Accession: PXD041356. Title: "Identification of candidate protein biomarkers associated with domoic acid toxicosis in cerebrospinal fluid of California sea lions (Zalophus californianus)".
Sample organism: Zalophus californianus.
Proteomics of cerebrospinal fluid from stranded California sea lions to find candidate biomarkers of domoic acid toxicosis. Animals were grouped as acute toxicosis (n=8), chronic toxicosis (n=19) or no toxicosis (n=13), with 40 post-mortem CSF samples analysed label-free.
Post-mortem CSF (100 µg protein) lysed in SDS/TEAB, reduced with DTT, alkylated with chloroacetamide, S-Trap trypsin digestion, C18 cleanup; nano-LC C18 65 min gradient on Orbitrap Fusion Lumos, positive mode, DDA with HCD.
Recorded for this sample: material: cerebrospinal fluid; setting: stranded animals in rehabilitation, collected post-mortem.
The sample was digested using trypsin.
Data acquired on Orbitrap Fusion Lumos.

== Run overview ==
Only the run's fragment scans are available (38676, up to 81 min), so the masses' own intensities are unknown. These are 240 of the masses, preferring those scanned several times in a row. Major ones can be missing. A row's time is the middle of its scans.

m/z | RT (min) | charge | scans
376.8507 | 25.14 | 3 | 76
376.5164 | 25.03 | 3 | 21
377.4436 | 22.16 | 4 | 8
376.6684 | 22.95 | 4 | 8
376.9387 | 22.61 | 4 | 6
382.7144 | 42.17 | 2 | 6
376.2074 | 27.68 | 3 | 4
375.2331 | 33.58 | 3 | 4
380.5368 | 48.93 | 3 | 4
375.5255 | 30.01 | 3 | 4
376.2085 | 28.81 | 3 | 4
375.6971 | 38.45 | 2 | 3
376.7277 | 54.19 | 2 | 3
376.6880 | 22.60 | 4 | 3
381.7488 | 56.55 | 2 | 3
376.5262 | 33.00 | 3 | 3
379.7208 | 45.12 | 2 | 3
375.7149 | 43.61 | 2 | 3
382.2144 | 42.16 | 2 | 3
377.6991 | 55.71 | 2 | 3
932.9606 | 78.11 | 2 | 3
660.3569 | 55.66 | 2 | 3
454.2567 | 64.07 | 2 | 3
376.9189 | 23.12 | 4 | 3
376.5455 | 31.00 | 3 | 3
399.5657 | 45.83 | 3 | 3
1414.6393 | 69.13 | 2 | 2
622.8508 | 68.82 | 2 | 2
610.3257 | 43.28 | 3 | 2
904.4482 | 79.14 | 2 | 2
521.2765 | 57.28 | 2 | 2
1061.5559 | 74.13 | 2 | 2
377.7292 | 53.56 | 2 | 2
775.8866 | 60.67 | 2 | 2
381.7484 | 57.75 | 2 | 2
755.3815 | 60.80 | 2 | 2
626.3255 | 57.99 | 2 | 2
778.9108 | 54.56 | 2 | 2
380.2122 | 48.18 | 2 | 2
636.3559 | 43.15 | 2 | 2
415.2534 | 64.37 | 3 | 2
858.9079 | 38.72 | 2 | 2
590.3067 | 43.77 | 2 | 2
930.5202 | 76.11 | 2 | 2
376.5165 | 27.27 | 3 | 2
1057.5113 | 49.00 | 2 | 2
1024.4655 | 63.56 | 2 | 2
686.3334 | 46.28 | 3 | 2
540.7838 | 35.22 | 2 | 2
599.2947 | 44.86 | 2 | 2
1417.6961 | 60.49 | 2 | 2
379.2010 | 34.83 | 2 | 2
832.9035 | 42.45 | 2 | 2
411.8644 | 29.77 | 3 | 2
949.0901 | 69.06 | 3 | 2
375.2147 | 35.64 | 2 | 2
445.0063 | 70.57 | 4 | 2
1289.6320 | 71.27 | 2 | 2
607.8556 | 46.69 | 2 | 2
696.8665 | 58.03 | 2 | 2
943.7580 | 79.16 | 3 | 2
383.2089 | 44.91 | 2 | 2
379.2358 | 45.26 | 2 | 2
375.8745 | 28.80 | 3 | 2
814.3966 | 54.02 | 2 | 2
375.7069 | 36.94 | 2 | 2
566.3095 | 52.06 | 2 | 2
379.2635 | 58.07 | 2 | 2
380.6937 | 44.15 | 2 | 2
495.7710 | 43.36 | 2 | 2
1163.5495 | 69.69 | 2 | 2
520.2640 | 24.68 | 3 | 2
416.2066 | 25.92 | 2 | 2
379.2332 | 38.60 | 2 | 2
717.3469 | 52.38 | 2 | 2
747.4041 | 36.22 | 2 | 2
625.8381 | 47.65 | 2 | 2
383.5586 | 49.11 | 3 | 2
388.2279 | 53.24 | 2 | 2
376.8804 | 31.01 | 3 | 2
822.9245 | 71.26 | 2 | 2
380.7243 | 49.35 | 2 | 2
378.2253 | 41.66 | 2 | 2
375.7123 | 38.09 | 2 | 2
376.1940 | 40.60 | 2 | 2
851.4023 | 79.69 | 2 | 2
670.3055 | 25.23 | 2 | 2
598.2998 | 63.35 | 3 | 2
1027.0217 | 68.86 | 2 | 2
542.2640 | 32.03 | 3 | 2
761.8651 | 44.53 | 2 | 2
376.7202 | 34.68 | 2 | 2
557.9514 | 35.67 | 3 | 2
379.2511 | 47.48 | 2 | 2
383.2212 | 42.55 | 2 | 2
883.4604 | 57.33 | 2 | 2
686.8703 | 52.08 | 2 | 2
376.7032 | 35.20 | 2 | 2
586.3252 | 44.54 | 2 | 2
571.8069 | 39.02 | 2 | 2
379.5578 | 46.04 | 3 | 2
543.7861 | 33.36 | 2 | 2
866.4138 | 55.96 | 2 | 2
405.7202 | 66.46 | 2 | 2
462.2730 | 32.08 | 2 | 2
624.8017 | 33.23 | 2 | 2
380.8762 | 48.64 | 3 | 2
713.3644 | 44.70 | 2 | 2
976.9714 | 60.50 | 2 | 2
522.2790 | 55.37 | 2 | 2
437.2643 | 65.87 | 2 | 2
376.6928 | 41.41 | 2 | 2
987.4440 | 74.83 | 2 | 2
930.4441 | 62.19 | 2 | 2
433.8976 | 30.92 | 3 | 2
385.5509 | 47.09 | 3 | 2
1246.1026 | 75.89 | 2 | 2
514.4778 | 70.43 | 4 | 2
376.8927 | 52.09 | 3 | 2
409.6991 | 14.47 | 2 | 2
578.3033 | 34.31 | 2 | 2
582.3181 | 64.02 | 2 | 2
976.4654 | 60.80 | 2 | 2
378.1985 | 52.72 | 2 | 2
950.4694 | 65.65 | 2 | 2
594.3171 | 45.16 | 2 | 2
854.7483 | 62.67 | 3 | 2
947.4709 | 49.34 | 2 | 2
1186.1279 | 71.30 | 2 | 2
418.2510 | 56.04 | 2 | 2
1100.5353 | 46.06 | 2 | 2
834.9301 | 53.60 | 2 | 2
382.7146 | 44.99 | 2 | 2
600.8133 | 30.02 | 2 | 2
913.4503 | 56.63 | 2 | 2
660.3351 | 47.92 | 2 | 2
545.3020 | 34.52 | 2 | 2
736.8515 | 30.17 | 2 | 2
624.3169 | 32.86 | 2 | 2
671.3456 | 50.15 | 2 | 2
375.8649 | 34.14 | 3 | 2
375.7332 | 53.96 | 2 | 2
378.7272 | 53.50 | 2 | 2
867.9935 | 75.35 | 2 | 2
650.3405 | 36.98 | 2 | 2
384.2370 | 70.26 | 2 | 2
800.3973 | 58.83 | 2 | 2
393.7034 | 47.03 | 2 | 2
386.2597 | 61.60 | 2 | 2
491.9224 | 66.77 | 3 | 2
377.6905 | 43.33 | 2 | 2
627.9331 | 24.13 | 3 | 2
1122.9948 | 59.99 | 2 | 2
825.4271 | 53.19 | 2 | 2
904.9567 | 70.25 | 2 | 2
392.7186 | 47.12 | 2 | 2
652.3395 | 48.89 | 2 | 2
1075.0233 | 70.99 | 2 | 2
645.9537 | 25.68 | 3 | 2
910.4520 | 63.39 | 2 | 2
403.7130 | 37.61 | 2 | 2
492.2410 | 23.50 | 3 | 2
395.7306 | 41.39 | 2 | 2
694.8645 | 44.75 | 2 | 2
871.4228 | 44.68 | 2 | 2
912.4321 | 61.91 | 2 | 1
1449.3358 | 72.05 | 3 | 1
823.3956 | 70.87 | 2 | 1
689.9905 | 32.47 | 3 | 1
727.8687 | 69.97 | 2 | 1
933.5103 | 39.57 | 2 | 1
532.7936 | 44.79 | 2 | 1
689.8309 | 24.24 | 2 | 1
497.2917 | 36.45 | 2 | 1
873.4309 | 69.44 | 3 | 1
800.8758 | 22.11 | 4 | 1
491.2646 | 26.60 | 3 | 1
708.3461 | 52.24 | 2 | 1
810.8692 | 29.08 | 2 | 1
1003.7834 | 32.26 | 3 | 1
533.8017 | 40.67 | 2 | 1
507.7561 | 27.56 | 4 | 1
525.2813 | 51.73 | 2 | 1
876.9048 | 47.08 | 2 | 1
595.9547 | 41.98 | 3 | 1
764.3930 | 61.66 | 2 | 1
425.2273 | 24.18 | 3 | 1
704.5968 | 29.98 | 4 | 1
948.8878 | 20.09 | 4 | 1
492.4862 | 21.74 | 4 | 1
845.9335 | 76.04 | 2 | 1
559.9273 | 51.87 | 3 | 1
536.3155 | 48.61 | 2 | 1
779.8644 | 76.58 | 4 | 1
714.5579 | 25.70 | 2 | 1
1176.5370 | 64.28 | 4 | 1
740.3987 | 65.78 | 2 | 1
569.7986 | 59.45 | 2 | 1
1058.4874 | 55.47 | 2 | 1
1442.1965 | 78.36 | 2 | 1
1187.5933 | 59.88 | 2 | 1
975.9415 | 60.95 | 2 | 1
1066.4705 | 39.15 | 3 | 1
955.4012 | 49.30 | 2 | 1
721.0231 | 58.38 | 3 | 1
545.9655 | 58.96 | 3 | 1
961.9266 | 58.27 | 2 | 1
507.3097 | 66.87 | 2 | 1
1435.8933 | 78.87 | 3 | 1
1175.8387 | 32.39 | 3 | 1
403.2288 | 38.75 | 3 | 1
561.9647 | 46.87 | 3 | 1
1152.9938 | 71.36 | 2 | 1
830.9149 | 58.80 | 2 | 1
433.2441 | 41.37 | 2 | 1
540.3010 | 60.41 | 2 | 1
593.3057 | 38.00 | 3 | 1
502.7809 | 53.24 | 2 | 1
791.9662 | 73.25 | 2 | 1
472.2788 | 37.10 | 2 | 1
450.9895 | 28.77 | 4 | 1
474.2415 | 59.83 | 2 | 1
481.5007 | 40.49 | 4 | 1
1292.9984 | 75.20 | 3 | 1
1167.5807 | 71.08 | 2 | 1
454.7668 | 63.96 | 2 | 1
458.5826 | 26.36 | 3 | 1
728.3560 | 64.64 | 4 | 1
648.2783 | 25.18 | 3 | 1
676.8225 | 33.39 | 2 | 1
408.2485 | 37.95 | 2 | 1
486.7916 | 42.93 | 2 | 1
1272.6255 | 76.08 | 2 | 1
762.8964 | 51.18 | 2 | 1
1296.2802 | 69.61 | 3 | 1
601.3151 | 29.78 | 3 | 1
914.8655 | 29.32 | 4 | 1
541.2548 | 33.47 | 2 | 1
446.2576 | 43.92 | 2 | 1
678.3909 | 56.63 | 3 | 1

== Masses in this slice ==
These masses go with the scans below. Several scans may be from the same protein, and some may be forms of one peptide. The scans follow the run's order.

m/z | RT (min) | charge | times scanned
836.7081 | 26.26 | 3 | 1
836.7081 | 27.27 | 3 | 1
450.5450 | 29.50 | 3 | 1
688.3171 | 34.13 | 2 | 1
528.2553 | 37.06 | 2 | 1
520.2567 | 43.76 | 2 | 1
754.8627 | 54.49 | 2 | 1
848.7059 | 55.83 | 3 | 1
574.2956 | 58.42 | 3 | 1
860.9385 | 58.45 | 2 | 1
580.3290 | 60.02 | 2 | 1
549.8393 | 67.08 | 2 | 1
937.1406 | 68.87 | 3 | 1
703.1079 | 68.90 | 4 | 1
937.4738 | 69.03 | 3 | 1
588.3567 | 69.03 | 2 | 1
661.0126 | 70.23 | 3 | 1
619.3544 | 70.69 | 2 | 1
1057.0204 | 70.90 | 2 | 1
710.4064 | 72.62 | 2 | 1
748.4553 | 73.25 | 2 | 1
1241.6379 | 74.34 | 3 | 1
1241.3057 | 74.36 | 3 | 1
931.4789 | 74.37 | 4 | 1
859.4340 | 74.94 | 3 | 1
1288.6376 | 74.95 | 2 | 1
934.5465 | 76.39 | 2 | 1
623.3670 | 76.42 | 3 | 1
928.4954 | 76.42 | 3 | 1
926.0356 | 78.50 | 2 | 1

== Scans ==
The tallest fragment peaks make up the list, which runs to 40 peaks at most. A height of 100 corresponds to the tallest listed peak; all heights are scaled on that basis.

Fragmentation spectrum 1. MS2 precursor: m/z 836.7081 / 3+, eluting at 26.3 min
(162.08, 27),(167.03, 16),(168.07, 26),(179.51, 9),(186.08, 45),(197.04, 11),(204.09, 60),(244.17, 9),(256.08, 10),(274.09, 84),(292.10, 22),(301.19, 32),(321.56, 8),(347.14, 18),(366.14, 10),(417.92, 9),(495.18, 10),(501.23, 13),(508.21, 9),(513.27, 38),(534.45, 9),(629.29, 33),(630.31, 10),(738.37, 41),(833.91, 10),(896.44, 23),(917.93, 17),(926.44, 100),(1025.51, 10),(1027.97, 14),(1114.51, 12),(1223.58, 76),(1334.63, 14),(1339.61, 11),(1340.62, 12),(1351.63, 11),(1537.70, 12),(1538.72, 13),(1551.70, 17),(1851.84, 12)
Peak annotations: y2 +PK (244.17), y3 +G (301.19), y5 +PD (513.27), y7 +PQ (738.37), y9 +SA (896.44), y10 +E (1025.51), y12 +PT (1223.58), y13 +Q (1351.63), y15 +GE (1537.70), b5 (501.23), b6 +Q (629.29), b11 (1114.51), b13 +PQ (1339.61), b15 +PD (1551.70), y13-NH3 (1334.63), HexNAc-2H2O (168.07), HexNAc-H2O (186.08), HexNAc (204.09), NeuAc-H2O (274.09), NeuAc (292.10), HexHexNAc (366.14), Y0^2 (926.44), Y1^2 (1027.97), Y0 (1851.84), b13 isotope (1340.62), y15 isotope (1538.72)
First choice: ADKGEQPTESAPQPDGPK, carrying O-linked sugar of composition HexNAc1Hex1NeuAc1 (+656.228 Da) at an undetermined site
Est. probability: 0.90
Close rivals: nothing close
Source protein: Angiotensinogen (AGT, A0A6J2D9B9)

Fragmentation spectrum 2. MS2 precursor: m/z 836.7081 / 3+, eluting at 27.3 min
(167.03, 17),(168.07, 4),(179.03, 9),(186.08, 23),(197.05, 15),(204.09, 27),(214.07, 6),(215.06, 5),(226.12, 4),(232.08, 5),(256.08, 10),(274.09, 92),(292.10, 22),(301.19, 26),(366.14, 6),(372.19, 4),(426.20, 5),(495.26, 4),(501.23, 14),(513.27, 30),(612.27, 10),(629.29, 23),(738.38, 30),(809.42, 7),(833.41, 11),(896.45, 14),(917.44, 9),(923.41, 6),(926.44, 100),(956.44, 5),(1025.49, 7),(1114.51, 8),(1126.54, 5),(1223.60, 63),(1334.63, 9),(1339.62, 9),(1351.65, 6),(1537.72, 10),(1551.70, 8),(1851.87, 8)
Peak annotations: y3 +GPK (301.19), y5 +PD (513.27), y7 +PQ (738.38), y8 +A (809.42), y9 +S (896.45), y10 +E (1025.49), y11 +T (1126.54), y12 +P (1223.60), y13 +Q (1351.65), y15 +GE (1537.72), y16^2 +K (833.41), b4 (372.19), b5 +E (501.23), b6 +Q (629.29), b9 +PTE (956.44), b11 +SA (1114.51), b13 +PQ (1339.62), b15 +PD (1551.70), y5-H2O (495.26), y13-NH3 (1334.63), b6-NH3 (612.27), HexNAc-2H2O (168.07), HexNAc-H2O (186.08), HexNAc (204.09), NeuAc-H2O (274.09), NeuAc (292.10), HexHexNAc (366.14), Y0^2 (926.44), Y0 (1851.87), int(QP) (226.12)
First choice: ADKGEQPTESAPQPDGPK + O-linked sugar of composition HexNAc1Hex1NeuAc1 (+656.228 Da) (site open)
Est. probability: 0.90
Close rivals: nothing close
Source protein: Angiotensinogen (AGT, A0A6J2D9B9)

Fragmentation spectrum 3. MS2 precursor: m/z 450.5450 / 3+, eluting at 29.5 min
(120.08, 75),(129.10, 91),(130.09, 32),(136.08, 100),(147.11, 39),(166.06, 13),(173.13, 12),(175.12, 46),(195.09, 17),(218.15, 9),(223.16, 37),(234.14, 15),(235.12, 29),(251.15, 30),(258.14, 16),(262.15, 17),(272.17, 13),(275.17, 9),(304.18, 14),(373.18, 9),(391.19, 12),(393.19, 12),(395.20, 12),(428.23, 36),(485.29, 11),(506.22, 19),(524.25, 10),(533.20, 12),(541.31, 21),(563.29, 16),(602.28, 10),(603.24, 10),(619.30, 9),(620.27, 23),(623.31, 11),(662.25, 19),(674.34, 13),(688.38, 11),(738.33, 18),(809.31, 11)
Peak annotations: y1 +K (147.11), y2 +S (234.14), y4 +GH (428.23), y5 +L (541.31), y6 +F (688.38), b5 (533.20), b6 +E (662.25), b7 +F (809.31), y1-H2O (129.10), y1-NH3 (130.09), y5-H2O^2 (262.15), int(LGHS) (395.20), Imm-F (120.08)
First choice: KGDECEFLGHSK
Est. probability: 0.99
Close rivals: nothing close
Source protein: Elongation factor Tu (TUFM, A0A6J2ELY9)

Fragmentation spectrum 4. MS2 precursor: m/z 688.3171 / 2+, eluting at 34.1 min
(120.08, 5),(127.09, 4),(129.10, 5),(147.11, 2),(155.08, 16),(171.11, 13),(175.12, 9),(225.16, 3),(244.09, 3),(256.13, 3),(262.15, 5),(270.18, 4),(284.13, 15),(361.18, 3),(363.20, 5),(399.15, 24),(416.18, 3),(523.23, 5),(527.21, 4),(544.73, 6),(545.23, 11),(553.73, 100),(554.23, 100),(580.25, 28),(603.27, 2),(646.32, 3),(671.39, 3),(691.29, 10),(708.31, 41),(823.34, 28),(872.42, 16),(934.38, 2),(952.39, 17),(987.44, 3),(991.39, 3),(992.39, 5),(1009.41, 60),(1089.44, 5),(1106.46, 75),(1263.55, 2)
Peak annotations: y1 +R (175.12), y2 +S (262.15), y3 +T (363.20), y4 +C[Carbamidomethyl] (523.23), y5 +G (580.25), y6 +Q (708.31), y7 +D (823.34), y8 +E (952.39), y9 +G (1009.41), y10 +P (1106.46), y10^2 (553.73), y11^2 +V (603.27), b2 +LG (171.11), b3 +V (270.18), y6-NH3 (691.29), y8-H2O (934.38), y9-H2O (991.39), y9-NH3 (992.39), y10-NH3 (1089.44), y10-H2O^2 (544.73), int(PG-CO) (127.09), int(PG) (155.08), int(DQ) (244.09), int(PGE) (284.13), int(PGED) (399.15), int(PGEDQ) (527.21), y10^2 isotope (554.23)
First choice: LGVPGEDQGC[Carbamidomethyl]TSR
Est. probability: 0.99
Close rivals: nothing close
Source protein: Angiotensinogen (AGT, A0A6J2D9B9)

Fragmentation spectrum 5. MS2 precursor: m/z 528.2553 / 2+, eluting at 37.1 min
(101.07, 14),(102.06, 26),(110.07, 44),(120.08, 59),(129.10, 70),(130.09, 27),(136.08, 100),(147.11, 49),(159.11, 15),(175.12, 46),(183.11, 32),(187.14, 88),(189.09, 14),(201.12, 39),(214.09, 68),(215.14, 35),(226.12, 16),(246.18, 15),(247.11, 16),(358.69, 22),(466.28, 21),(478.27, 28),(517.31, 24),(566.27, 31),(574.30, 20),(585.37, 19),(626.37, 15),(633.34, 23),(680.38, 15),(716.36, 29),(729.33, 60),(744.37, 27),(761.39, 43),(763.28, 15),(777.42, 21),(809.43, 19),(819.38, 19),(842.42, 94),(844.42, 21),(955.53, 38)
Peak annotations: y1 +K (147.11), y6 (633.34), y7 +Q (761.39), y1-H2O (129.10), y1-NH3 (130.09), y7-NH3 (744.37), Imm-Q (101.07), Imm-F (120.08)
First choice: FM[Oxidation]QAATGWK
Est. probability: 0.90
Close rivals: nothing close
Source protein: Angiotensinogen (AGT, A0A6J2D9B9)

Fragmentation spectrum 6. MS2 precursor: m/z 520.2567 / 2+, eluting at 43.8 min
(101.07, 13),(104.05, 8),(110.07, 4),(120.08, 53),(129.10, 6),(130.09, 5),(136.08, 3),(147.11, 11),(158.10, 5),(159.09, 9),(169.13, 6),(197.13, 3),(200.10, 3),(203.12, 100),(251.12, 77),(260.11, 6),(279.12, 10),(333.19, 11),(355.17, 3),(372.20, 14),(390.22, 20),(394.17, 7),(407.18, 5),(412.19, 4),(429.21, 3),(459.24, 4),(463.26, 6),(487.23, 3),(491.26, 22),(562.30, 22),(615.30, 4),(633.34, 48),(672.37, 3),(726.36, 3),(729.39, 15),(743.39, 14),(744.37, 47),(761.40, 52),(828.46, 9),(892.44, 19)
Against scan 5, the neutral mass is about 16.00 Da lighter. Recurring here: scan 5's y1, y6 and y7.
Peak annotations: y1 +K (147.11), y2 +W (333.19), y3 +G (390.22), y4 +T (491.26), y5 +A (562.30), y6 +A (633.34), y7 +Q (761.40), y8 +M (892.44), b2 +FM (279.12), b3 +Q (407.18), y1-H2O (129.10), y1-NH3 (130.09), y7-H2O (743.39), y7-NH3 (744.37), y7-H2O^2 (372.20), a2 (251.12), int(QA) (200.10), int(MQ) (260.11), Imm-Q (101.07), Imm-M (104.05), Imm-F (120.08), Imm-W (159.09)
First choice: FMQAATGWK
Est. probability: 0.99
Close rivals: nothing close
Source protein: Angiotensinogen (AGT, A0A6J2D9B9)

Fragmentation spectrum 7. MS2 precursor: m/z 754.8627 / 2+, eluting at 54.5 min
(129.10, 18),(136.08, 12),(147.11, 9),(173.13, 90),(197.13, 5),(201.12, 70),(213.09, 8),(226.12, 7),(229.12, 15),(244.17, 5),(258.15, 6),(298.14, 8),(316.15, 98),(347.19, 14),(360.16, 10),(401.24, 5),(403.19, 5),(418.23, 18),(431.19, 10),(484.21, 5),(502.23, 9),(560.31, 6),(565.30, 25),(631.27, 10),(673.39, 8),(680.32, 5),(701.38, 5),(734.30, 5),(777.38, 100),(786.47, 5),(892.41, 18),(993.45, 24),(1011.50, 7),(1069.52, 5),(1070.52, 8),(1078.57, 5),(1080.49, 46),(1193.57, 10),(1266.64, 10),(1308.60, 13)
Peak annotations: y1 +K (147.11), y3 +AE (347.19), y4 +A (418.23), y5 +F (565.30), y6 +D (680.32), y7 +P (777.38), y8 +D (892.41), y9 +T (993.45), y10 +S (1080.49), y11 +L (1193.57), y12 +D (1308.60), b2 +SL (201.12), b3 +D (316.15), y1-H2O (129.10), y2-H2O (258.15), b3-H2O (298.14), a2 (173.13), int(DP) (213.09), int(LD) (229.12), int(PDF) (360.16), int(PDFA) (431.19), int(PDFAA) (502.23), int(PDFAAE) (631.27)
First choice: SLDLSTDPDFAAEK
Est. probability: 0.99
Close rivals: nothing close
Source protein: Angiotensinogen (AGT, A0A6J2D9B9)

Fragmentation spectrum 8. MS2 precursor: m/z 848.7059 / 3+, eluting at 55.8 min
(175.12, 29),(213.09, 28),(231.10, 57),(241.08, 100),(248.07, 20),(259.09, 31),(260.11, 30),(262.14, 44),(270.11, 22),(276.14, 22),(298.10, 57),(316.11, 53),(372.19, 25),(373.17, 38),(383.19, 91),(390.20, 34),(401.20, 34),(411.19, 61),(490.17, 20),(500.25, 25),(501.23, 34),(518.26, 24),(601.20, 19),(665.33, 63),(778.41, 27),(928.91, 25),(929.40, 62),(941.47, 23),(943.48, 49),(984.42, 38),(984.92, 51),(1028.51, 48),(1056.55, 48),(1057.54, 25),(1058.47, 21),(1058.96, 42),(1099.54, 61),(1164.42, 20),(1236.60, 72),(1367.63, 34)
Peak annotations: y2 +DK (262.14), y3 +Q (390.20), y4 +Q (518.26), y5 +F (665.33), y6 +L (778.41), y7 +Y (941.47), y8 +S (1028.51), y9 +A (1099.54), y10 +H (1236.60), y11 +M (1367.63), y15^2 (928.91), b2 +EE (259.09), b3 +G (316.11), y3-H2O (372.19), y3-NH3 (373.17), y4-H2O (500.25), y4-NH3 (501.23), y16-NH3^2 (984.42), b2-H2O (241.08), b3-H2O (298.10), b4-H2O (411.19), a2 (231.10), int(SC[Carbamidomethyl]) (248.07), int(MQ) (260.11), int(FQ) (276.14), int(QSC[Carbamidomethyl]N) (490.17), y16-NH3^2 isotope (984.92)
First choice: EEGLMQSC[Carbamidomethyl]NQMHASYLFQQDK
Est. probability: 0.99
Close rivals: nothing close
Source protein: Glutamate decarboxylase 2 (GAD2, A0A6J2DAA2)

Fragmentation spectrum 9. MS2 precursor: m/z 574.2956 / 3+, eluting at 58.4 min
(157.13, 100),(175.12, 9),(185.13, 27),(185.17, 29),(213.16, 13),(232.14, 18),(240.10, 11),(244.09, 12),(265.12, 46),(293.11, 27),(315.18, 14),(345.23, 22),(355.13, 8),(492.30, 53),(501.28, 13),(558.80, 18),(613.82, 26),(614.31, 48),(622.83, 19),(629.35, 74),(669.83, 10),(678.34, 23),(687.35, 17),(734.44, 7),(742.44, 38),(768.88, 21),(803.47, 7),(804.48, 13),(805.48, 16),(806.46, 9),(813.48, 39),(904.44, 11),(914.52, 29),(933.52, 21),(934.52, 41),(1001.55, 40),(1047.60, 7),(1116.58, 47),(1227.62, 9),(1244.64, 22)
Peak annotations: y1 +R (175.12), y2 +G (232.14), y3 +L (345.23), y4 +F (492.30), y5 +H (629.35), y5^2 (315.18), y6 +L (742.44), y7 +A (813.48), y8 +T (914.52), y9 +S (1001.55), y9^2 (501.28), y10 +D (1116.58), y10^2 (558.80), y11 +Q (1244.64), y11^2 (622.83), y12^2 +E (687.35), y13^2 +Y (768.88), b2 +AI (185.13), y11-NH3 (1227.62), y11-H2O^2 (613.82), y11-NH3^2 (614.31), y12-H2O^2 (678.34), a2 (157.13), int(QD) (244.09), int(YE-CO) (265.12), int(YE) (293.11)
First choice: AIYEQDSTALHFLGR
Est. probability: 0.99
Close rivals: nothing close
Source protein: Angiotensinogen (AGT, A0A6J2D9B9)

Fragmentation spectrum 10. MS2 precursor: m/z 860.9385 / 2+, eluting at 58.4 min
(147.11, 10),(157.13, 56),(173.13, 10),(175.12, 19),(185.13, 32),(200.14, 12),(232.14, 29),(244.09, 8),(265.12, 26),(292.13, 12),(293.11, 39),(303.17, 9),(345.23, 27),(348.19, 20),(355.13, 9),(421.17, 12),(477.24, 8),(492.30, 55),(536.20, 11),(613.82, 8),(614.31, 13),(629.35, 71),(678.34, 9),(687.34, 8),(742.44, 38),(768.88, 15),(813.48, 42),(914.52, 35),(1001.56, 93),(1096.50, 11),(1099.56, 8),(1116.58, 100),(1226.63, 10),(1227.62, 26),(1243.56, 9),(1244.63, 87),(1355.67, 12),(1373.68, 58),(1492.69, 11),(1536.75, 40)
The same neutral mass as scan 9, in a different charge state and at about the same time. Shared peaks include that scan's y6, y7, y8, y9, y10, y11, y12^2 and y13^2.
Peak annotations: y1 +R (175.12), y2 +G (232.14), y3 +L (345.23), y4 +F (492.30), y5 +H (629.35), y6 +L (742.44), y7 +A (813.48), y8 +T (914.52), y9 +S (1001.56), y10 +D (1116.58), y11 +Q (1244.63), y12 +E (1373.68), y12^2 (687.34), y13 +Y (1536.75), y13^2 (768.88), b2 +AI (185.13), b3 +Y (348.19), b4 +E (477.24), y10-NH3 (1099.56), y11-H2O (1226.63), y11-NH3 (1227.62), y11-H2O^2 (613.82), y11-NH3^2 (614.31), y12-H2O (1355.67), y12-H2O^2 (678.34), a2 (157.13), int(QD) (244.09), int(YE-CO) (265.12), int(YE) (293.11), int(YEQ) (421.17), int(YEQD) (536.20)
First choice: AIYEQDSTALHFLGR
Est. probability: 0.99
Close rivals: nothing close
Source protein: Angiotensinogen (AGT, A0A6J2D9B9)

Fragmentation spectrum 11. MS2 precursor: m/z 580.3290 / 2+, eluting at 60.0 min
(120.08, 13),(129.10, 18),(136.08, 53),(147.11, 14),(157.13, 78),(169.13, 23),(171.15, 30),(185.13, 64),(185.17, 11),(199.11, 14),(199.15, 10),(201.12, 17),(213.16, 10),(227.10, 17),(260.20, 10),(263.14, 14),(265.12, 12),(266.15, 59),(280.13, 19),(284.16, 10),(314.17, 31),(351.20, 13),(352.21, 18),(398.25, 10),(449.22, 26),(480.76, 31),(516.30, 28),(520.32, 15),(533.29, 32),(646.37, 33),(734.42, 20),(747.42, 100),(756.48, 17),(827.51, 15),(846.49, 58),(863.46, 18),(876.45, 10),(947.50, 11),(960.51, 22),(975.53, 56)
Peak annotations: y2 +PF (263.14), y4 +NR (533.29), y5 +L (646.37), y6 +T (747.42), y7 +V (846.49), y8 +E (975.53), b2 +AL (185.13), b3 +E (314.17), a2 (157.13), int(VT) (201.12), Imm-F (120.08)
First choice: ALEVTLNRPF
Est. probability: 0.99
Close rivals: nothing close
Source protein: Angiotensinogen (AGT, A0A6J2D9B9)

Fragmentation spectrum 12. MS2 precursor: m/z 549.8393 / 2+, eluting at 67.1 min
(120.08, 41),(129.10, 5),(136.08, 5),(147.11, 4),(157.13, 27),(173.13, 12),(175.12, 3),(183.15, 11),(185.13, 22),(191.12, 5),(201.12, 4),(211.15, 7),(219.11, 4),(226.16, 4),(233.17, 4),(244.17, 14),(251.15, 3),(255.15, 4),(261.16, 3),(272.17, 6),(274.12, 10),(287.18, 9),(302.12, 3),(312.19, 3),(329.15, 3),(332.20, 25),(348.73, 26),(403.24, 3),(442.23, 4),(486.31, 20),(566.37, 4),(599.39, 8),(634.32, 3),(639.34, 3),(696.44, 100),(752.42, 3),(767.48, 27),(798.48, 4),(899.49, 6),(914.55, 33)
Peak annotations: y1 +R (175.12), y2 +P (272.17), y4 +TL (486.31), y5 +I (599.39), y6 +P (696.44), y6^2 (348.73), y7 +A (767.48), y8 +F (914.55), b2 +AL (185.13), b3 +F (332.20), b4 +A (403.24), y2-NH3 (255.15), a2 (157.13), int(PI-CO) (183.15), int(FA-CO) (191.12), int(PI) (211.15), int(FA) (219.11), int(LF-CO) (233.17), int(LF) (261.16), int(PIT) (312.19), Imm-F (120.08)
First choice: ALFAPITLPR
Est. probability: 0.99
Close rivals: nothing close
Source protein: Angiotensinogen (AGT, A0A6J2D9B9)

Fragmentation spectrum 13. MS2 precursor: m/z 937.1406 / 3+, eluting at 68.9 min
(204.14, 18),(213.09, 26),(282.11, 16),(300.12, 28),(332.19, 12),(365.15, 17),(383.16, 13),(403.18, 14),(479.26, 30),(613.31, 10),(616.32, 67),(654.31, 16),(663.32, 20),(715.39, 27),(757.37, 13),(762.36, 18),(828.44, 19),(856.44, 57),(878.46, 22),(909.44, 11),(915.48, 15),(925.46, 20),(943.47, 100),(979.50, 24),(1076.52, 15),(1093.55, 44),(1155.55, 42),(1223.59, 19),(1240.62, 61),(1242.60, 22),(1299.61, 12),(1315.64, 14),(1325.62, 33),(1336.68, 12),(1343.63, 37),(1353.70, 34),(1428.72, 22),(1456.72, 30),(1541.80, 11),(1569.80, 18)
Peak annotations: y2 +GK (204.14), y3 +Q (332.19), y4 +F (479.26), y5 +H (616.32), y6 +V (715.39), y7 +Y (878.46), y8 +T (979.50), y9 +N (1093.55), y10 +F (1240.62), y11 +L (1353.70), b3 +MDR (403.18), b5 +PL (613.31), b7 +SG (757.37), b8 +V (856.44), b9 +S (943.47), b11 +PD (1155.55), b13 +ST (1343.63), b14 +L (1456.72), b15 +L (1569.80), y9-NH3 (1076.52), y10-NH3 (1223.59), y11-NH3 (1336.68), b9-H2O (925.46), b13-H2O (1325.62), b13-H2O^2 (663.32), a8 (828.44), a9 (915.48), a13 (1315.64), a14 (1428.72), a15 (1541.80), int(PD) (213.09), int(SPD-H2O) (282.11), int(SPD) (300.12)
First choice: MDRPLSGVSPDSTLLFNTYVHFQGK
Est. probability: 0.99
Close rivals: nothing close
Source protein: Angiotensinogen (AGT, A0A6J2D9B9)

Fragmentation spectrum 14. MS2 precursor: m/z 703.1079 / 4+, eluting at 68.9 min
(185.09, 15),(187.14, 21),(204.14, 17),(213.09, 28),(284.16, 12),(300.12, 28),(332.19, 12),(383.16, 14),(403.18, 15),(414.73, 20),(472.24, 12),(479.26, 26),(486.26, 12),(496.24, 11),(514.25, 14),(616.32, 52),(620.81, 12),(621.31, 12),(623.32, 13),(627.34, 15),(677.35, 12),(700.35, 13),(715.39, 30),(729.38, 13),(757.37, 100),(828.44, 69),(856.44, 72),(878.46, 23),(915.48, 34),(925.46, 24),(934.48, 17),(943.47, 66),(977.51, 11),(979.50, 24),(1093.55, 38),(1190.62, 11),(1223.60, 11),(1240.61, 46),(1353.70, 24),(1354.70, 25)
The same neutral mass as scan 13, in a different charge state and at about the same time. Shared peaks include scan 13's y4, y5, y6, y7, y8, y9, y10 and y11.
Peak annotations: y2 +GK (204.14), y3 +Q (332.19), y4 +F (479.26), y5 +H (616.32), y6 +V (715.39), y7 +Y (878.46), y8 +T (979.50), y9 +N (1093.55), y10 +F (1240.61), y10^2 (620.81), y11 +L (1353.70), y11^2 (677.35), b3 +MDR (403.18), b6 +PLS (700.35), b7 +G (757.37), b8 +V (856.44), b9 +S (943.47), b9^2 (472.24), y10-NH3 (1223.60), b9-H2O (925.46), a7 (729.38), a8 (828.44), a9 (915.48), int(SP) (185.09), int(PD) (213.09), int(VSP) (284.16), int(SPD) (300.12), int(PDSTL) (514.25), int(PDSTLL) (627.34), y10^2 isotope (621.31), y11 isotope (1354.70)
First choice: MDRPLSGVSPDSTLLFNTYVHFQGK
Est. probability: 0.99
Close rivals: nothing close
Source protein: Angiotensinogen (AGT, A0A6J2D9B9)

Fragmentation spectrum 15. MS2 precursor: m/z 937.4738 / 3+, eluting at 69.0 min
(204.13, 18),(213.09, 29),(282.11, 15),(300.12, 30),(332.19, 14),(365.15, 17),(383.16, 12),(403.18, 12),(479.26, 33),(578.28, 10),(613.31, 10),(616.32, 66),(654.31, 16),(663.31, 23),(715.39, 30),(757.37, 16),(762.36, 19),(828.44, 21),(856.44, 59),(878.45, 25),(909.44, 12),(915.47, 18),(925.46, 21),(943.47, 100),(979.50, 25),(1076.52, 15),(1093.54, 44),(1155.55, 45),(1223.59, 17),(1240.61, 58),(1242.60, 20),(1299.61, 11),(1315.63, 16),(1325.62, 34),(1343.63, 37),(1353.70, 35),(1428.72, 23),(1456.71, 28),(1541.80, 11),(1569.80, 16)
Peak annotations: y2 +GK (204.13), y3 +Q (332.19), y4 +F (479.26), y5 +H (616.32), y6 +V (715.39), y7 +Y (878.45), y8 +T (979.50), y9 +N (1093.54), y10 +F (1240.61), y11 +L (1353.70), b3 +MDR (403.18), b5 +PL (613.31), b7 +SG (757.37), b8 +V (856.44), b9 +S (943.47), b11 +PD (1155.55), b11^2 (578.28), b13 +ST (1343.63), b14 +L (1456.71), b15 +L (1569.80), y9-NH3 (1076.52), y10-NH3 (1223.59), b9-H2O (925.46), b13-H2O (1325.62), b13-H2O^2 (663.31), a8 (828.44), a9 (915.47), a13 (1315.63), a14 (1428.72), a15 (1541.80), int(PD) (213.09), int(SPD-H2O) (282.11), int(SPD) (300.12)
First choice: MDRPLSGVSPDSTLLFNTYVHFQGK with an M+1 precursor
Est. probability: 0.99
Close rivals: nothing close
Source protein: Angiotensinogen (AGT, A0A6J2D9B9)

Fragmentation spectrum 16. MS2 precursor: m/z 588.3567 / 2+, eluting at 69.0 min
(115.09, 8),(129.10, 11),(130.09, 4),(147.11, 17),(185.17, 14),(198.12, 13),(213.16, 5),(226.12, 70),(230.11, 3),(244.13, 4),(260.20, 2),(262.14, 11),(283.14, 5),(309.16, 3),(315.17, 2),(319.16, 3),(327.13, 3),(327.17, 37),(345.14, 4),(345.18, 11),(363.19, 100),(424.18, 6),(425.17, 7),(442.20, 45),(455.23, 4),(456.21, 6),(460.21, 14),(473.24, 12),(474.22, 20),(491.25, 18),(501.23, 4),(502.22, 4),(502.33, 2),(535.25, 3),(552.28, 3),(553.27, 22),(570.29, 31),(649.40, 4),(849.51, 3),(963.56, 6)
Peak annotations: y1 +K (147.11), y2 +L (260.20), y4 +LE (502.33), y5 +F (649.40), y7 +SL (849.51), y8 +N (963.56), b2 +VL (213.16), y1-H2O (129.10), y1-NH3 (130.09), a2 (185.17)
First choice: VLNSLFLELK
Est. probability: 0.90
Close rivals: nothing close
Source protein: Angiotensinogen (AGT, A0A6J2D9B9)

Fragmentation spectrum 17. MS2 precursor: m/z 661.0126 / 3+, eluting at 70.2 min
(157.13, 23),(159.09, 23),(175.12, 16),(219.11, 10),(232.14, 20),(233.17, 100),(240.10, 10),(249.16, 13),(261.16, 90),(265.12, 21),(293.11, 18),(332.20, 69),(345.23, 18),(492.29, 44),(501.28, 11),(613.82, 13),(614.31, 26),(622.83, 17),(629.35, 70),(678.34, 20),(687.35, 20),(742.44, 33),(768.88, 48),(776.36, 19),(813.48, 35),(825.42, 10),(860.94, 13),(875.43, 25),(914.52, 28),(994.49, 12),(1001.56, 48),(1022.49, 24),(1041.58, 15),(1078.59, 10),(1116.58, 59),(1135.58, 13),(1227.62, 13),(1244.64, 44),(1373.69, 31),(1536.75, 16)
Relative to scan 9, the neutral mass is about 260.15 Da heavier. Recurring here: that scan's y8, y9, y9^2, y10, y11, y11^2, y12^2 and y13^2.
Peak annotations: y1 +R (175.12), y2 +G (232.14), y3 +L (345.23), y4 +F (492.29), y5 +H (629.35), y6 +L (742.44), y7 +A (813.48), y8 +T (914.52), y9 +S (1001.56), y9^2 (501.28), y10 +D (1116.58), y11 +Q (1244.64), y11^2 (622.83), y12 +E (1373.69), y12^2 (687.35), y13 +Y (1536.75), y13^2 (768.88), y14^2 +I (825.42), y15^2 +A (860.94), b2 +LF (261.16), b3 +A (332.20), y11-NH3 (1227.62), y11-H2O^2 (613.82), y11-NH3^2 (614.31), y12-H2O^2 (678.34), a2 (233.17), int(FA) (219.11), int(YE-CO) (265.12), int(YE) (293.11)
First choice: LFAIYEQDSTALHFLGR
Est. probability: 0.99
Close rivals: nothing close
Source protein: Angiotensinogen (AGT, A0A6J2D9B9)

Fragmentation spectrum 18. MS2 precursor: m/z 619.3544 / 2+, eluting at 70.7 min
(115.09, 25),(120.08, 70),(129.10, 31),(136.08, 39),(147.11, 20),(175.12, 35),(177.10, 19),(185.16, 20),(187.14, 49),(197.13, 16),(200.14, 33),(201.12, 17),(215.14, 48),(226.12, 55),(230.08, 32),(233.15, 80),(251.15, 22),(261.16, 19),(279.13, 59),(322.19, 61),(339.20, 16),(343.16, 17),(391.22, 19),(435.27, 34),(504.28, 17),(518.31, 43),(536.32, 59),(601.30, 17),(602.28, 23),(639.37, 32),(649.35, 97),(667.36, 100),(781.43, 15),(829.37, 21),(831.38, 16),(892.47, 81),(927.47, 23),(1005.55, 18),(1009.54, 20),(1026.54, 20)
Peak annotations: y2 +TL (233.15), b3 +AIH (322.19), b4 +L (435.27), b5 +T (536.32), b6 +M (667.36), b8 +PQ (892.47), b9 +L (1005.55), y2-H2O (215.14), b5-H2O (518.31), b6-H2O (649.35), a6 (639.37), int(PQ) (226.12), int(IH) (251.15), int(PQL) (339.20)
First choice: AIHLTMPQLTL
Est. probability: 0.99
Close rivals: nothing close
Source protein: Angiotensinogen (AGT, A0A6J2D9B9)

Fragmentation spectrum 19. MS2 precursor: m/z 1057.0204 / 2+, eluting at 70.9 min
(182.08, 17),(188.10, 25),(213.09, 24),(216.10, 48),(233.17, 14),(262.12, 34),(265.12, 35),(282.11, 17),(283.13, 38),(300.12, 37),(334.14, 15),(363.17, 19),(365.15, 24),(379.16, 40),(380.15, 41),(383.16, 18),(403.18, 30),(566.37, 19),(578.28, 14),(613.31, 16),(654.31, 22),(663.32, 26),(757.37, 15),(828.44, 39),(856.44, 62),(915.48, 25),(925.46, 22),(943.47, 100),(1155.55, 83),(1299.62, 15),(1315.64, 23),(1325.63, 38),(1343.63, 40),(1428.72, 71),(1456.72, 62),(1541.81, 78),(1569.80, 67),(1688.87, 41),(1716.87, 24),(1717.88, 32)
Compared with scan 13, this peptide measures about 696.37 Da lighter. Recurring here: scan 13's b5, b7, b8, b9, b11, b13, b14 and b15. Shifted by that mass: that scan's y7 to 182.08 (y1 here), y8 to 283.13 (y2 here).
Peak annotations: y1 +Y (182.08), y2 +T (283.13), b3 +MDR (403.18), b5 +PL (613.31), b7 +SG (757.37), b8 +V (856.44), b9 +S (943.47), b11 +PD (1155.55), b11^2 (578.28), b13 +ST (1343.63), b14 +L (1456.72), b15 +L (1569.80), b16 +F (1716.87), y2-H2O (265.12), y3-H2O (379.16), y3-NH3 (380.15), b9-H2O (925.46), b13-H2O (1325.63), b13-H2O^2 (663.32), a8 (828.44), a9 (915.48), a13 (1315.64), a14 (1428.72), a15 (1541.81), a16 (1688.87), int(NT-CO) (188.10), int(PD) (213.09), int(NT) (216.10), int(FN) (262.12), int(SPD-H2O) (282.11), int(SPD) (300.12), int(FNT) (363.17), b16 isotope (1717.88)
First choice: MDRPLSGVSPDSTLLFNTY
Est. probability: 0.99
Close rivals: nothing close
Source protein: Angiotensinogen (AGT, A0A6J2D9B9)

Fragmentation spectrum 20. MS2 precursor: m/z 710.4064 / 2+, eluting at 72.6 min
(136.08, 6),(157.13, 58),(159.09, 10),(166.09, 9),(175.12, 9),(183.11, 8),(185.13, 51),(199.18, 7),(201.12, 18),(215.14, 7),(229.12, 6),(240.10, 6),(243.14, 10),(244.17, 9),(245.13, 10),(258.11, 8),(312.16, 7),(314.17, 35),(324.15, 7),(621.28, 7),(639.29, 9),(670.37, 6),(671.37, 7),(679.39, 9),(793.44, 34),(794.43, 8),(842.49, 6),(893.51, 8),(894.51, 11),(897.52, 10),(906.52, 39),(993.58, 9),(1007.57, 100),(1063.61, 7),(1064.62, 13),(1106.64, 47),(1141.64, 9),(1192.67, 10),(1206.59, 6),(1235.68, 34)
Compared with scan 11, the neutral mass is about 260.15 Da heavier. Recurring here: that scan's b2 and b3. Moved by the same mass: that scan's y4 to 793.44 (y6 here), y5 to 906.52 (y7 here), y6 to 1007.57 (y8 here), y7 to 1106.64 (y9 here), y8 to 1235.68 (y10 here).
Peak annotations: y1 +F (166.09), y5 (679.39), y6 +N (793.44), y7 +L (906.52), y8 +T (1007.57), y9 +V (1106.64), y10 +E (1235.68), b2 +AL (185.13), b3 +E (314.17), b8 (897.52), b10 +PF (1141.64), a2 (157.13), int(VT-H2O) (183.11), int(VT) (201.12), int(TL) (215.14), int(EV) (229.12), int(LE) (243.14), int(PF) (245.13)
First choice: ALEVTLNRPFLF
Est. probability: 0.99
Close rivals: nothing close
Source protein: Angiotensinogen (AGT, A0A6J2D9B9)

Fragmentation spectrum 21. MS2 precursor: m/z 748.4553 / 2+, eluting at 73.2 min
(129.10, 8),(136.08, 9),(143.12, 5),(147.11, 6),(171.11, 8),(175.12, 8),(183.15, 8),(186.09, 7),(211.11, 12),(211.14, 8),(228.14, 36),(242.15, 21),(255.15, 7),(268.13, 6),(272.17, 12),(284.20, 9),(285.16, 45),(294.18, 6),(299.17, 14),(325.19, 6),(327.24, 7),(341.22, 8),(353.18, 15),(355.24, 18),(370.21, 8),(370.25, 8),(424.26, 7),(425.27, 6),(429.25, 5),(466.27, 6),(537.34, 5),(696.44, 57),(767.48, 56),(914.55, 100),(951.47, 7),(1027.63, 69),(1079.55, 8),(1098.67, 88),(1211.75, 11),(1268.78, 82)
Relative to scan 12, the neutral mass is about 397.23 Da heavier. Recurring here: scan 12's y1, y2, y6, y7 and y8.
Peak annotations: y1 +R (175.12), y2 +P (272.17), y6 (696.44), y7 +A (767.48), y8 +F (914.55), y9 +L (1027.63), y10 +A (1098.67), y11 +L (1211.75), y12 +G (1268.78), b2 +VQ (228.14), b3 +G (285.16), y2-NH3 (255.15), b2-NH3 (211.11), b3-NH3 (268.13), int(GL-CO) (143.12), int(GL) (171.11), int(PI-CO) (183.15), int(QG) (186.09), int(PI) (211.14), int(GLA) (242.15), int(QGL) (299.17), int(GLAL) (355.24), int(QGLA) (370.21), int(LFAP) (429.25)
First choice: VQGLALFAPITLPR
Est. probability: 0.99
Close rivals: nothing close
Source protein: Angiotensinogen (AGT, A0A6J2D9B9)

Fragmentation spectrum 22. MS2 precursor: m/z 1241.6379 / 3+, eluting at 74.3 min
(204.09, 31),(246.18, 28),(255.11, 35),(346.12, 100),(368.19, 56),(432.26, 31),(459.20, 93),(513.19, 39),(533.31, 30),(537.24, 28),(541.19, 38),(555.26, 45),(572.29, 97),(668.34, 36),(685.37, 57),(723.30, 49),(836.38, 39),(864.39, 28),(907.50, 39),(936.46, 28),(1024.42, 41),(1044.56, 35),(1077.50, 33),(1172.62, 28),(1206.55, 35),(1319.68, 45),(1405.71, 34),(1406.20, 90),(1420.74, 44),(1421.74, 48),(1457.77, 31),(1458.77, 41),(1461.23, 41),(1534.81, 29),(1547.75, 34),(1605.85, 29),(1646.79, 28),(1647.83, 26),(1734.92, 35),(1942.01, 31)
Peak annotations: y2 +VK (246.18), y3 +W (432.26), y4 +T (533.31), y7 +NFL (907.50), y8 +H (1044.56), y9 +Q (1172.62), y10 +F (1319.68), y11 +T (1420.74), y24^2 (1405.71), b3 +NAC[Carbamidomethyl] (346.12), b4 +L (459.20), b5 +L (572.29), b6 +L (685.37), b15 (1647.83), y25-NH3^2 (1461.23), b5-NH3 (555.26), b6-NH3 (668.34), b17-H2O^2 (936.46), y11 isotope (1421.74)
First choice: NAC[Carbamidomethyl]LLLVQPHDASDLQNVEALTFQHNFLTWVK with an M+1 precursor
Est. probability: 0.80
Close rivals: nothing close
Source protein: Angiotensinogen (AGT, A0A6J2D9B9), if the peptide is right

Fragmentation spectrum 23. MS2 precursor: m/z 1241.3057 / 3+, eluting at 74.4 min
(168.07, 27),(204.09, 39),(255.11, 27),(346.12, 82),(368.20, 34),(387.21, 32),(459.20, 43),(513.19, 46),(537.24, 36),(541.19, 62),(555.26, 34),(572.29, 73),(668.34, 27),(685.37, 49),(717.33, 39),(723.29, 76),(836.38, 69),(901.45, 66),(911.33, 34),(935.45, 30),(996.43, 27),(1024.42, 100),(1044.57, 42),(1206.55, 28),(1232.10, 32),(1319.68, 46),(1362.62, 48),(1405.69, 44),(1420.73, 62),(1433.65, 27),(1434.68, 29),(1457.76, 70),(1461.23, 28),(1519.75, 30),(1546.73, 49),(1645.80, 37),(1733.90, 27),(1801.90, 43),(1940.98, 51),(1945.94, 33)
Peak annotations: y8 (1044.57), y10 +FQ (1319.68), y11 +T (1420.73), y14 +EAL (1733.90), y24^2 (1405.69), b3 +NAC[Carbamidomethyl] (346.12), b4 +L (459.20), b5 +L (572.29), b6 +L (685.37), b29^2 (1645.80), y25-NH3^2 (1461.23), b5-NH3 (555.26), b6-NH3 (668.34), int(C[Carbamidomethyl]LL) (387.21)
First choice: NAC[Carbamidomethyl]LLLVQPHDASDLQNVEALTFQHNFLTWVK
Est. probability: 0.90
Close rivals: nothing close
Source protein: Angiotensinogen (AGT, A0A6J2D9B9)

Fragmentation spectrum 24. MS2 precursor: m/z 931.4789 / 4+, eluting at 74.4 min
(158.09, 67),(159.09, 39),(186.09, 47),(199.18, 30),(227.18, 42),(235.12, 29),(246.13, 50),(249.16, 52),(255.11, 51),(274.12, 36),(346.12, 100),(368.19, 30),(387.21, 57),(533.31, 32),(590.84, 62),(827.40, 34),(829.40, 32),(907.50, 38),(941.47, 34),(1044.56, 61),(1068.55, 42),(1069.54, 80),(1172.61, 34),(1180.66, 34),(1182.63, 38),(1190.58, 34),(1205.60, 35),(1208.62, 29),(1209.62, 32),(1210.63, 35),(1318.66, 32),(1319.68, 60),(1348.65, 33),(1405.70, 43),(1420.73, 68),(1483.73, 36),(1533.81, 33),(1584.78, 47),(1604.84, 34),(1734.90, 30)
Peak annotations: y4 (533.31), y7 +NFL (907.50), y8 +H (1044.56), y9 +Q (1172.61), y10 +F (1319.68), y11 +T (1420.73), y12 +L (1533.81), y13 +A (1604.84), y24^2 (1405.70), b2 +NA (186.09), b3 +C[Carbamidomethyl] (346.12), y23-NH3^2 (1348.65), a2 (158.09), int(C[Carbamidomethyl]LL) (387.21), Imm-W (159.09)
First choice: NAC[Carbamidomethyl]LLLVQPHDASDLQNVEALTFQHNFLTWVK with an M+1 precursor
Est. probability: 0.85
Close rivals: nothing close
Source protein: Angiotensinogen (AGT, A0A6J2D9B9)

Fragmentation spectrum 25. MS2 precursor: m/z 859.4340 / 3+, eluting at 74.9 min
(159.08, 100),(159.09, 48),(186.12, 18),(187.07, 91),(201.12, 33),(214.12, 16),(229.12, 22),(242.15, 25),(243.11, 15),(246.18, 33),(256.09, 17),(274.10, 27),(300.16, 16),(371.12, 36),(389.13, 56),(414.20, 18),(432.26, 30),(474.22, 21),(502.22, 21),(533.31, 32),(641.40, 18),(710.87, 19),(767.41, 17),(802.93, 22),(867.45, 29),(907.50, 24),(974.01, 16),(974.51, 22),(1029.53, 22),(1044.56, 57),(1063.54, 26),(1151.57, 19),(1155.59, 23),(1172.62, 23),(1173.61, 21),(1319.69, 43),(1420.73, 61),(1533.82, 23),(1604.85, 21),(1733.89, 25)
Compared with scan 23, the neutral mass is about 1145.62 Da lighter. The peaks in common include scan 23's y8, y10, y11 and y14.
Peak annotations: y2 +VK (246.18), y3 +W (432.26), y4 +T (533.31), y7 +NFL (907.50), y8 +H (1044.56), y9 +Q (1172.62), y10 +F (1319.69), y11 +T (1420.73), y11^2 (710.87), y12 +L (1533.82), y12^2 (767.41), y13 +A (1604.85), y13^2 (802.93), y14 +E (1733.89), y14^2 (867.45), y16^2 +NV (974.01), b2 +DA (187.07), b3 +S (274.10), b4 +D (389.13), b5 +L (502.22), y9-NH3 (1155.59), y17-NH3^2 (1029.53), b3-H2O (256.09), b4-H2O (371.12), a2 (159.08), a5 (474.22), int(NV-CO) (186.12), int(DL-CO) (201.12), int(NV) (214.12), int(DL) (229.12), int(LQ) (242.15), int(QN) (243.11), int(VEA) (300.16), int(NVEA) (414.20), Imm-W (159.09), y16^2 isotope (974.51)
First choice: DASDLQNVEALTFQHNFLTWVK
Est. probability: 0.99
Close rivals: nothing close
Source protein: Angiotensinogen (AGT, A0A6J2D9B9)

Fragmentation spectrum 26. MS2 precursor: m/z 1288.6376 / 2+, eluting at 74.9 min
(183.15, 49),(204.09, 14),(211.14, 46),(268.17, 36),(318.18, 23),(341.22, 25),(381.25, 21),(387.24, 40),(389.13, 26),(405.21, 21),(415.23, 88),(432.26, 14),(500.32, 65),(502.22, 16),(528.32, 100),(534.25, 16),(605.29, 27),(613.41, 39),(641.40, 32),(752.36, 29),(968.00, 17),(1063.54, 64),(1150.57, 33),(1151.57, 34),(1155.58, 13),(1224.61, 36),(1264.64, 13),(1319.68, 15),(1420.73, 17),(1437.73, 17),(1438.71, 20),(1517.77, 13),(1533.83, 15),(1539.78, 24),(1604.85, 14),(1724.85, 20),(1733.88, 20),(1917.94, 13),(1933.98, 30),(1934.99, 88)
The same neutral mass as scan 25, in a different charge state and at about the same time. Shared peaks include that scan's b4, b5, y3, y10, y11, y12, y13 and y14.
Peak annotations: y3 +WVK (432.26), y10 (1319.68), y11 +T (1420.73), y12 +L (1533.83), y13 +A (1604.85), y14 +E (1733.88), b4 (389.13), b5 +L (502.22), y3-NH3 (415.23), y9-NH3 (1155.58)
First choice: DASDLQNVEALTFQHNFLTWVK
Est. probability: 0.90
Close rivals: nothing close
Source protein: Angiotensinogen (AGT, A0A6J2D9B9)

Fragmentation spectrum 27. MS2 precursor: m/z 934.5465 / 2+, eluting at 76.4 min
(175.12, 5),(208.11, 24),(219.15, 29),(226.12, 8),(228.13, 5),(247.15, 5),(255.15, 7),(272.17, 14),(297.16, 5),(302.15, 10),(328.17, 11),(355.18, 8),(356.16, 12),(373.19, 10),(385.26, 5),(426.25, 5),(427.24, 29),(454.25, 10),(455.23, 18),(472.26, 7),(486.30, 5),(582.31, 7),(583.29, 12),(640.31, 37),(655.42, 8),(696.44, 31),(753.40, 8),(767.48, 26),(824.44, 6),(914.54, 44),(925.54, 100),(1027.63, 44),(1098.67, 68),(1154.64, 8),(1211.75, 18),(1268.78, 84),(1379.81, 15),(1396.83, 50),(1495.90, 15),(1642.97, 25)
Relative to scan 21, the neutral mass is about 372.18 Da heavier. Shared peaks include scan 21's y2, y6, y7, y8, y9, y10, y11 and y12.
Peak annotations: y1 +R (175.12), y2 +P (272.17), y3 +L (385.26), y4 +T (486.30), y6 +PI (696.44), y7 +A (767.48), y8 +F (914.54), y9 +L (1027.63), y10 +A (1098.67), y11 +L (1211.75), y12 +G (1268.78), y13 +Q (1396.83), y14 +V (1495.90), y15 +F (1642.97), b2 +QP (226.12), b3 +F (373.19), b4 +V (472.26), y2-NH3 (255.15), y13-NH3 (1379.81), b2-H2O (208.11), b3-H2O (355.18), b3-NH3 (356.16), b4-H2O (454.25), b4-NH3 (455.23), b5-H2O (582.31), b5-NH3 (583.29), b6-NH3 (640.31), b7-NH3 (753.40), b8-NH3 (824.44), b11-H2O (1154.64), p-H2O^2 (925.54), int(FV-CO) (219.15), int(VQ) (228.13), int(FV) (247.15)
First choice: QPFVQGLALFAPITLPR
Est. probability: 0.99
Close rivals: nothing close
Source protein: Angiotensinogen (AGT, A0A6J2D9B9)

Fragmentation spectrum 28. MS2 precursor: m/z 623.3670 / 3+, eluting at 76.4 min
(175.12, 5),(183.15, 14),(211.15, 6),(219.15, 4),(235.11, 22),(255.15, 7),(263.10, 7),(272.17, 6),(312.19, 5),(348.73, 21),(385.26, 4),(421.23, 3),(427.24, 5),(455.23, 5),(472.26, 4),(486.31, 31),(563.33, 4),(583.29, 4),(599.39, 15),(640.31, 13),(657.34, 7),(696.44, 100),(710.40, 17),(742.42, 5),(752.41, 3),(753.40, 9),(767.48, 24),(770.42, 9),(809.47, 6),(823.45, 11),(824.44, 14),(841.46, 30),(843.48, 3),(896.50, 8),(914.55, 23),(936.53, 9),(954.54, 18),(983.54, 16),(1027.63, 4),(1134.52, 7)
Same neutral mass as scan 27, at another charge and at about the same time. Shared peaks include that scan's y1, y2, y3, y4, y6, y7, y8 and y9.
Peak annotations: y1 +R (175.12), y2 +P (272.17), y3 +L (385.26), y4 +T (486.31), y5 +I (599.39), y6 +P (696.44), y6^2 (348.73), y7 +A (767.48), y8 +F (914.55), y9 +L (1027.63), b4 (472.26), b6 +QG (657.34), b7 +L (770.42), b8 +A (841.46), b9 +L (954.54), y2-NH3 (255.15), b4-NH3 (455.23), b5-NH3 (583.29), b6-NH3 (640.31), b7-H2O (752.41), b7-NH3 (753.40), b8-H2O (823.45), b9-H2O (936.53), int(PI-CO) (183.15), int(PI) (211.15), int(PIT) (312.19)
First choice: QPFVQGLALFAPITLPR
Est. probability: 0.99
Close rivals: nothing close
Source protein: Angiotensinogen (AGT, A0A6J2D9B9)

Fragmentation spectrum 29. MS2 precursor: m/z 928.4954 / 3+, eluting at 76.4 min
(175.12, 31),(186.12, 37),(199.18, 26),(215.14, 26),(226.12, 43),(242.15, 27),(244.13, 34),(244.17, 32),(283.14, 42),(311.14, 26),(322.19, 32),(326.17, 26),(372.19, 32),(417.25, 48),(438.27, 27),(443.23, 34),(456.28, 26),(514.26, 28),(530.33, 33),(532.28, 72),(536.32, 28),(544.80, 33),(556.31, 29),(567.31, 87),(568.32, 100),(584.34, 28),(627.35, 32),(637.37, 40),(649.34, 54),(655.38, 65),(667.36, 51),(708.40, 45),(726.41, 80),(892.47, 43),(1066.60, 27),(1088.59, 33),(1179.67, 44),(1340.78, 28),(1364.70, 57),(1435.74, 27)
Relative to scan 18, this peptide measures about 1545.77 Da heavier. Shared peaks include scan 18's b3, b5, b6 and b8.
Peak annotations: y4 (417.25), y5 +L (530.33), y12 (1364.70), y13 +A (1435.74), b3 +AIH (322.19), b5 +LT (536.32), b6 +M (667.36), b8 +PQ (892.47), b6-H2O (649.34), b10-H2O (1088.59), b10-H2O^2 (544.80), int(QLTL) (456.28)
First choice: AIHLTMPQLTLQ[Deamidated]ASYDLQDLLAQAK
Est. probability: 0.75
Close rivals: AIHLTMPQLTLQASYDLQDLLAQAK with an M+1 precursor, 0.15
The extra dalton could be deamidation or an isotope peak.
Source protein: Angiotensinogen (AGT, A0A6J2D9B9)

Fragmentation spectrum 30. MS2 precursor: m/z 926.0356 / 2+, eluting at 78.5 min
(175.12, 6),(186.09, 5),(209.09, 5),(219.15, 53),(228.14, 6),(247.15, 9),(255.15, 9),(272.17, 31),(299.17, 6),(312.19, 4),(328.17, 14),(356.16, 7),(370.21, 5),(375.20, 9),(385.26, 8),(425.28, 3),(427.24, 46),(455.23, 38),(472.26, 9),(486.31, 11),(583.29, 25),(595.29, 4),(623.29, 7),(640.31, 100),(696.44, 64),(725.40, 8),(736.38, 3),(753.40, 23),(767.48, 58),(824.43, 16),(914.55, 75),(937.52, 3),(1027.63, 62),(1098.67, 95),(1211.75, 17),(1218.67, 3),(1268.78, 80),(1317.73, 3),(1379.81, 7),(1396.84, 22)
Relative to scan 27, this peptide measures about 17.02 Da lighter. The peaks in common include that scan's y6, y7, y8, y9, y10, y11, y12 and y13. Moved by the same mass: that scan's b2 to 209.09, b3 to 356.16, b4 to 455.23.
Peak annotations: y1 +R (175.12), y2 +P (272.17), y3 +L (385.26), y4 +T (486.31), y6 +PI (696.44), y7 +A (767.48), y8 +F (914.55), y9 +L (1027.63), y10 +A (1098.67), y11 +L (1211.75), y12 +G (1268.78), y13 +Q (1396.84), b2 +[Gln->pyro-Glu]-QP (209.09), b3 +F (356.16), b4 +V (455.23), b5 +Q (583.29), b6 +G (640.31), b7 +L (753.40), b8 +A (824.43), b9 +L (937.52), y2-NH3 (255.15), y13-NH3 (1379.81), b6-NH3 (623.29), b7-NH3 (736.38), a3 (328.17), a4 (427.24), a7 (725.40), int(QG) (186.09), int(FV-CO) (219.15), int(VQ) (228.14), int(FV) (247.15), int(QGL) (299.17), int(PIT) (312.19), int(QGLA) (370.21), int(FVQ) (375.20), int(PITL) (425.28), int(PFVQ) (472.26)
First choice: [Gln->pyro-Glu]-QPFVQGLALFAPITLPR
Est. probability: 0.99
Close rivals: nothing close
Source protein: Angiotensinogen (AGT, A0A6J2D9B9)

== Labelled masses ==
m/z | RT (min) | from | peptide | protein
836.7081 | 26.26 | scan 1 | ADKGEQPTESAPQPDGPK with O-linked sugar of composition HexNAc1Hex1NeuAc1 (+656.228 Da); the site is not settled | AGT
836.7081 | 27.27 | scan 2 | ADKGEQPTESAPQPDGPK with O-linked sugar of composition HexNAc1Hex1NeuAc1 (+656.228 Da); the site is not settled | AGT
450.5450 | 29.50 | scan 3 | KGDECEFLGHSK | TUFM
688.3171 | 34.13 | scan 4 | LGVPGEDQGC[Carbamidomethyl]TSR | AGT
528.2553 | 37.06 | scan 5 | FM[Oxidation]QAATGWK | AGT
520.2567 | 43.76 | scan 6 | FMQAATGWK | AGT
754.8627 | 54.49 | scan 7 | SLDLSTDPDFAAEK | AGT
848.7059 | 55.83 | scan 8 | EEGLMQSC[Carbamidomethyl]NQMHASYLFQQDK | GAD2
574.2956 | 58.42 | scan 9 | AIYEQDSTALHFLGR | AGT
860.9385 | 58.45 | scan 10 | AIYEQDSTALHFLGR | AGT
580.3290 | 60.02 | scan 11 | ALEVTLNRPF | AGT
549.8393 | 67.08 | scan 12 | ALFAPITLPR | AGT
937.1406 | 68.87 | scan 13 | MDRPLSGVSPDSTLLFNTYVHFQGK | AGT
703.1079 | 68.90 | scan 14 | MDRPLSGVSPDSTLLFNTYVHFQGK | AGT
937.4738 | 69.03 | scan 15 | MDRPLSGVSPDSTLLFNTYVHFQGK with an M+1 precursor | AGT
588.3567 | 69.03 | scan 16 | VLNSLFLELK | AGT
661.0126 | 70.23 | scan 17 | LFAIYEQDSTALHFLGR | AGT
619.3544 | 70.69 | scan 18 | AIHLTMPQLTL | AGT
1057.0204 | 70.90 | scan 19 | MDRPLSGVSPDSTLLFNTY | AGT
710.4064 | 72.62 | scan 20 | ALEVTLNRPFLF | AGT
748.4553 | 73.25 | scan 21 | VQGLALFAPITLPR | AGT
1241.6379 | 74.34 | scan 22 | NAC[Carbamidomethyl]LLLVQPHDASDLQNVEALTFQHNFLTWVK with an M+1 precursor (uncertain) | AGT, if the peptide is right
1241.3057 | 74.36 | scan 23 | NAC[Carbamidomethyl]LLLVQPHDASDLQNVEALTFQHNFLTWVK | AGT
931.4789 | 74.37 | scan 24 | NAC[Carbamidomethyl]LLLVQPHDASDLQNVEALTFQHNFLTWVK with an M+1 precursor | AGT
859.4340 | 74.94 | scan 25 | DASDLQNVEALTFQHNFLTWVK | AGT
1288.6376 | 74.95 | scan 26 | DASDLQNVEALTFQHNFLTWVK | AGT
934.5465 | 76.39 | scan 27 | QPFVQGLALFAPITLPR | AGT
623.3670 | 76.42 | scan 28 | QPFVQGLALFAPITLPR | AGT
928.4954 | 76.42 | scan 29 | AIHLTMPQLTLQ[Deamidated]ASYDLQDLLAQAK (uncertain) | AGT
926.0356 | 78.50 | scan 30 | [Gln->pyro-Glu]-QPFVQGLALFAPITLPR | AGT

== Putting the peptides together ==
- Scans 1, 2, 4, 5, 6, 7, 9, 10, 11, 12, 13, 14, 15, 16, 17, 18, 19, 20, 21, 23, 24, 25, 26, 27, 28, 29 and 30: 18 peptides of Angiotensinogen (AGT, A0A6J2D9B9). These scans cover residues 152-164, 211-241, 245-278, 330-361, 367-391 and 415-469 of its 477 residues. Scan 22 may belong here too.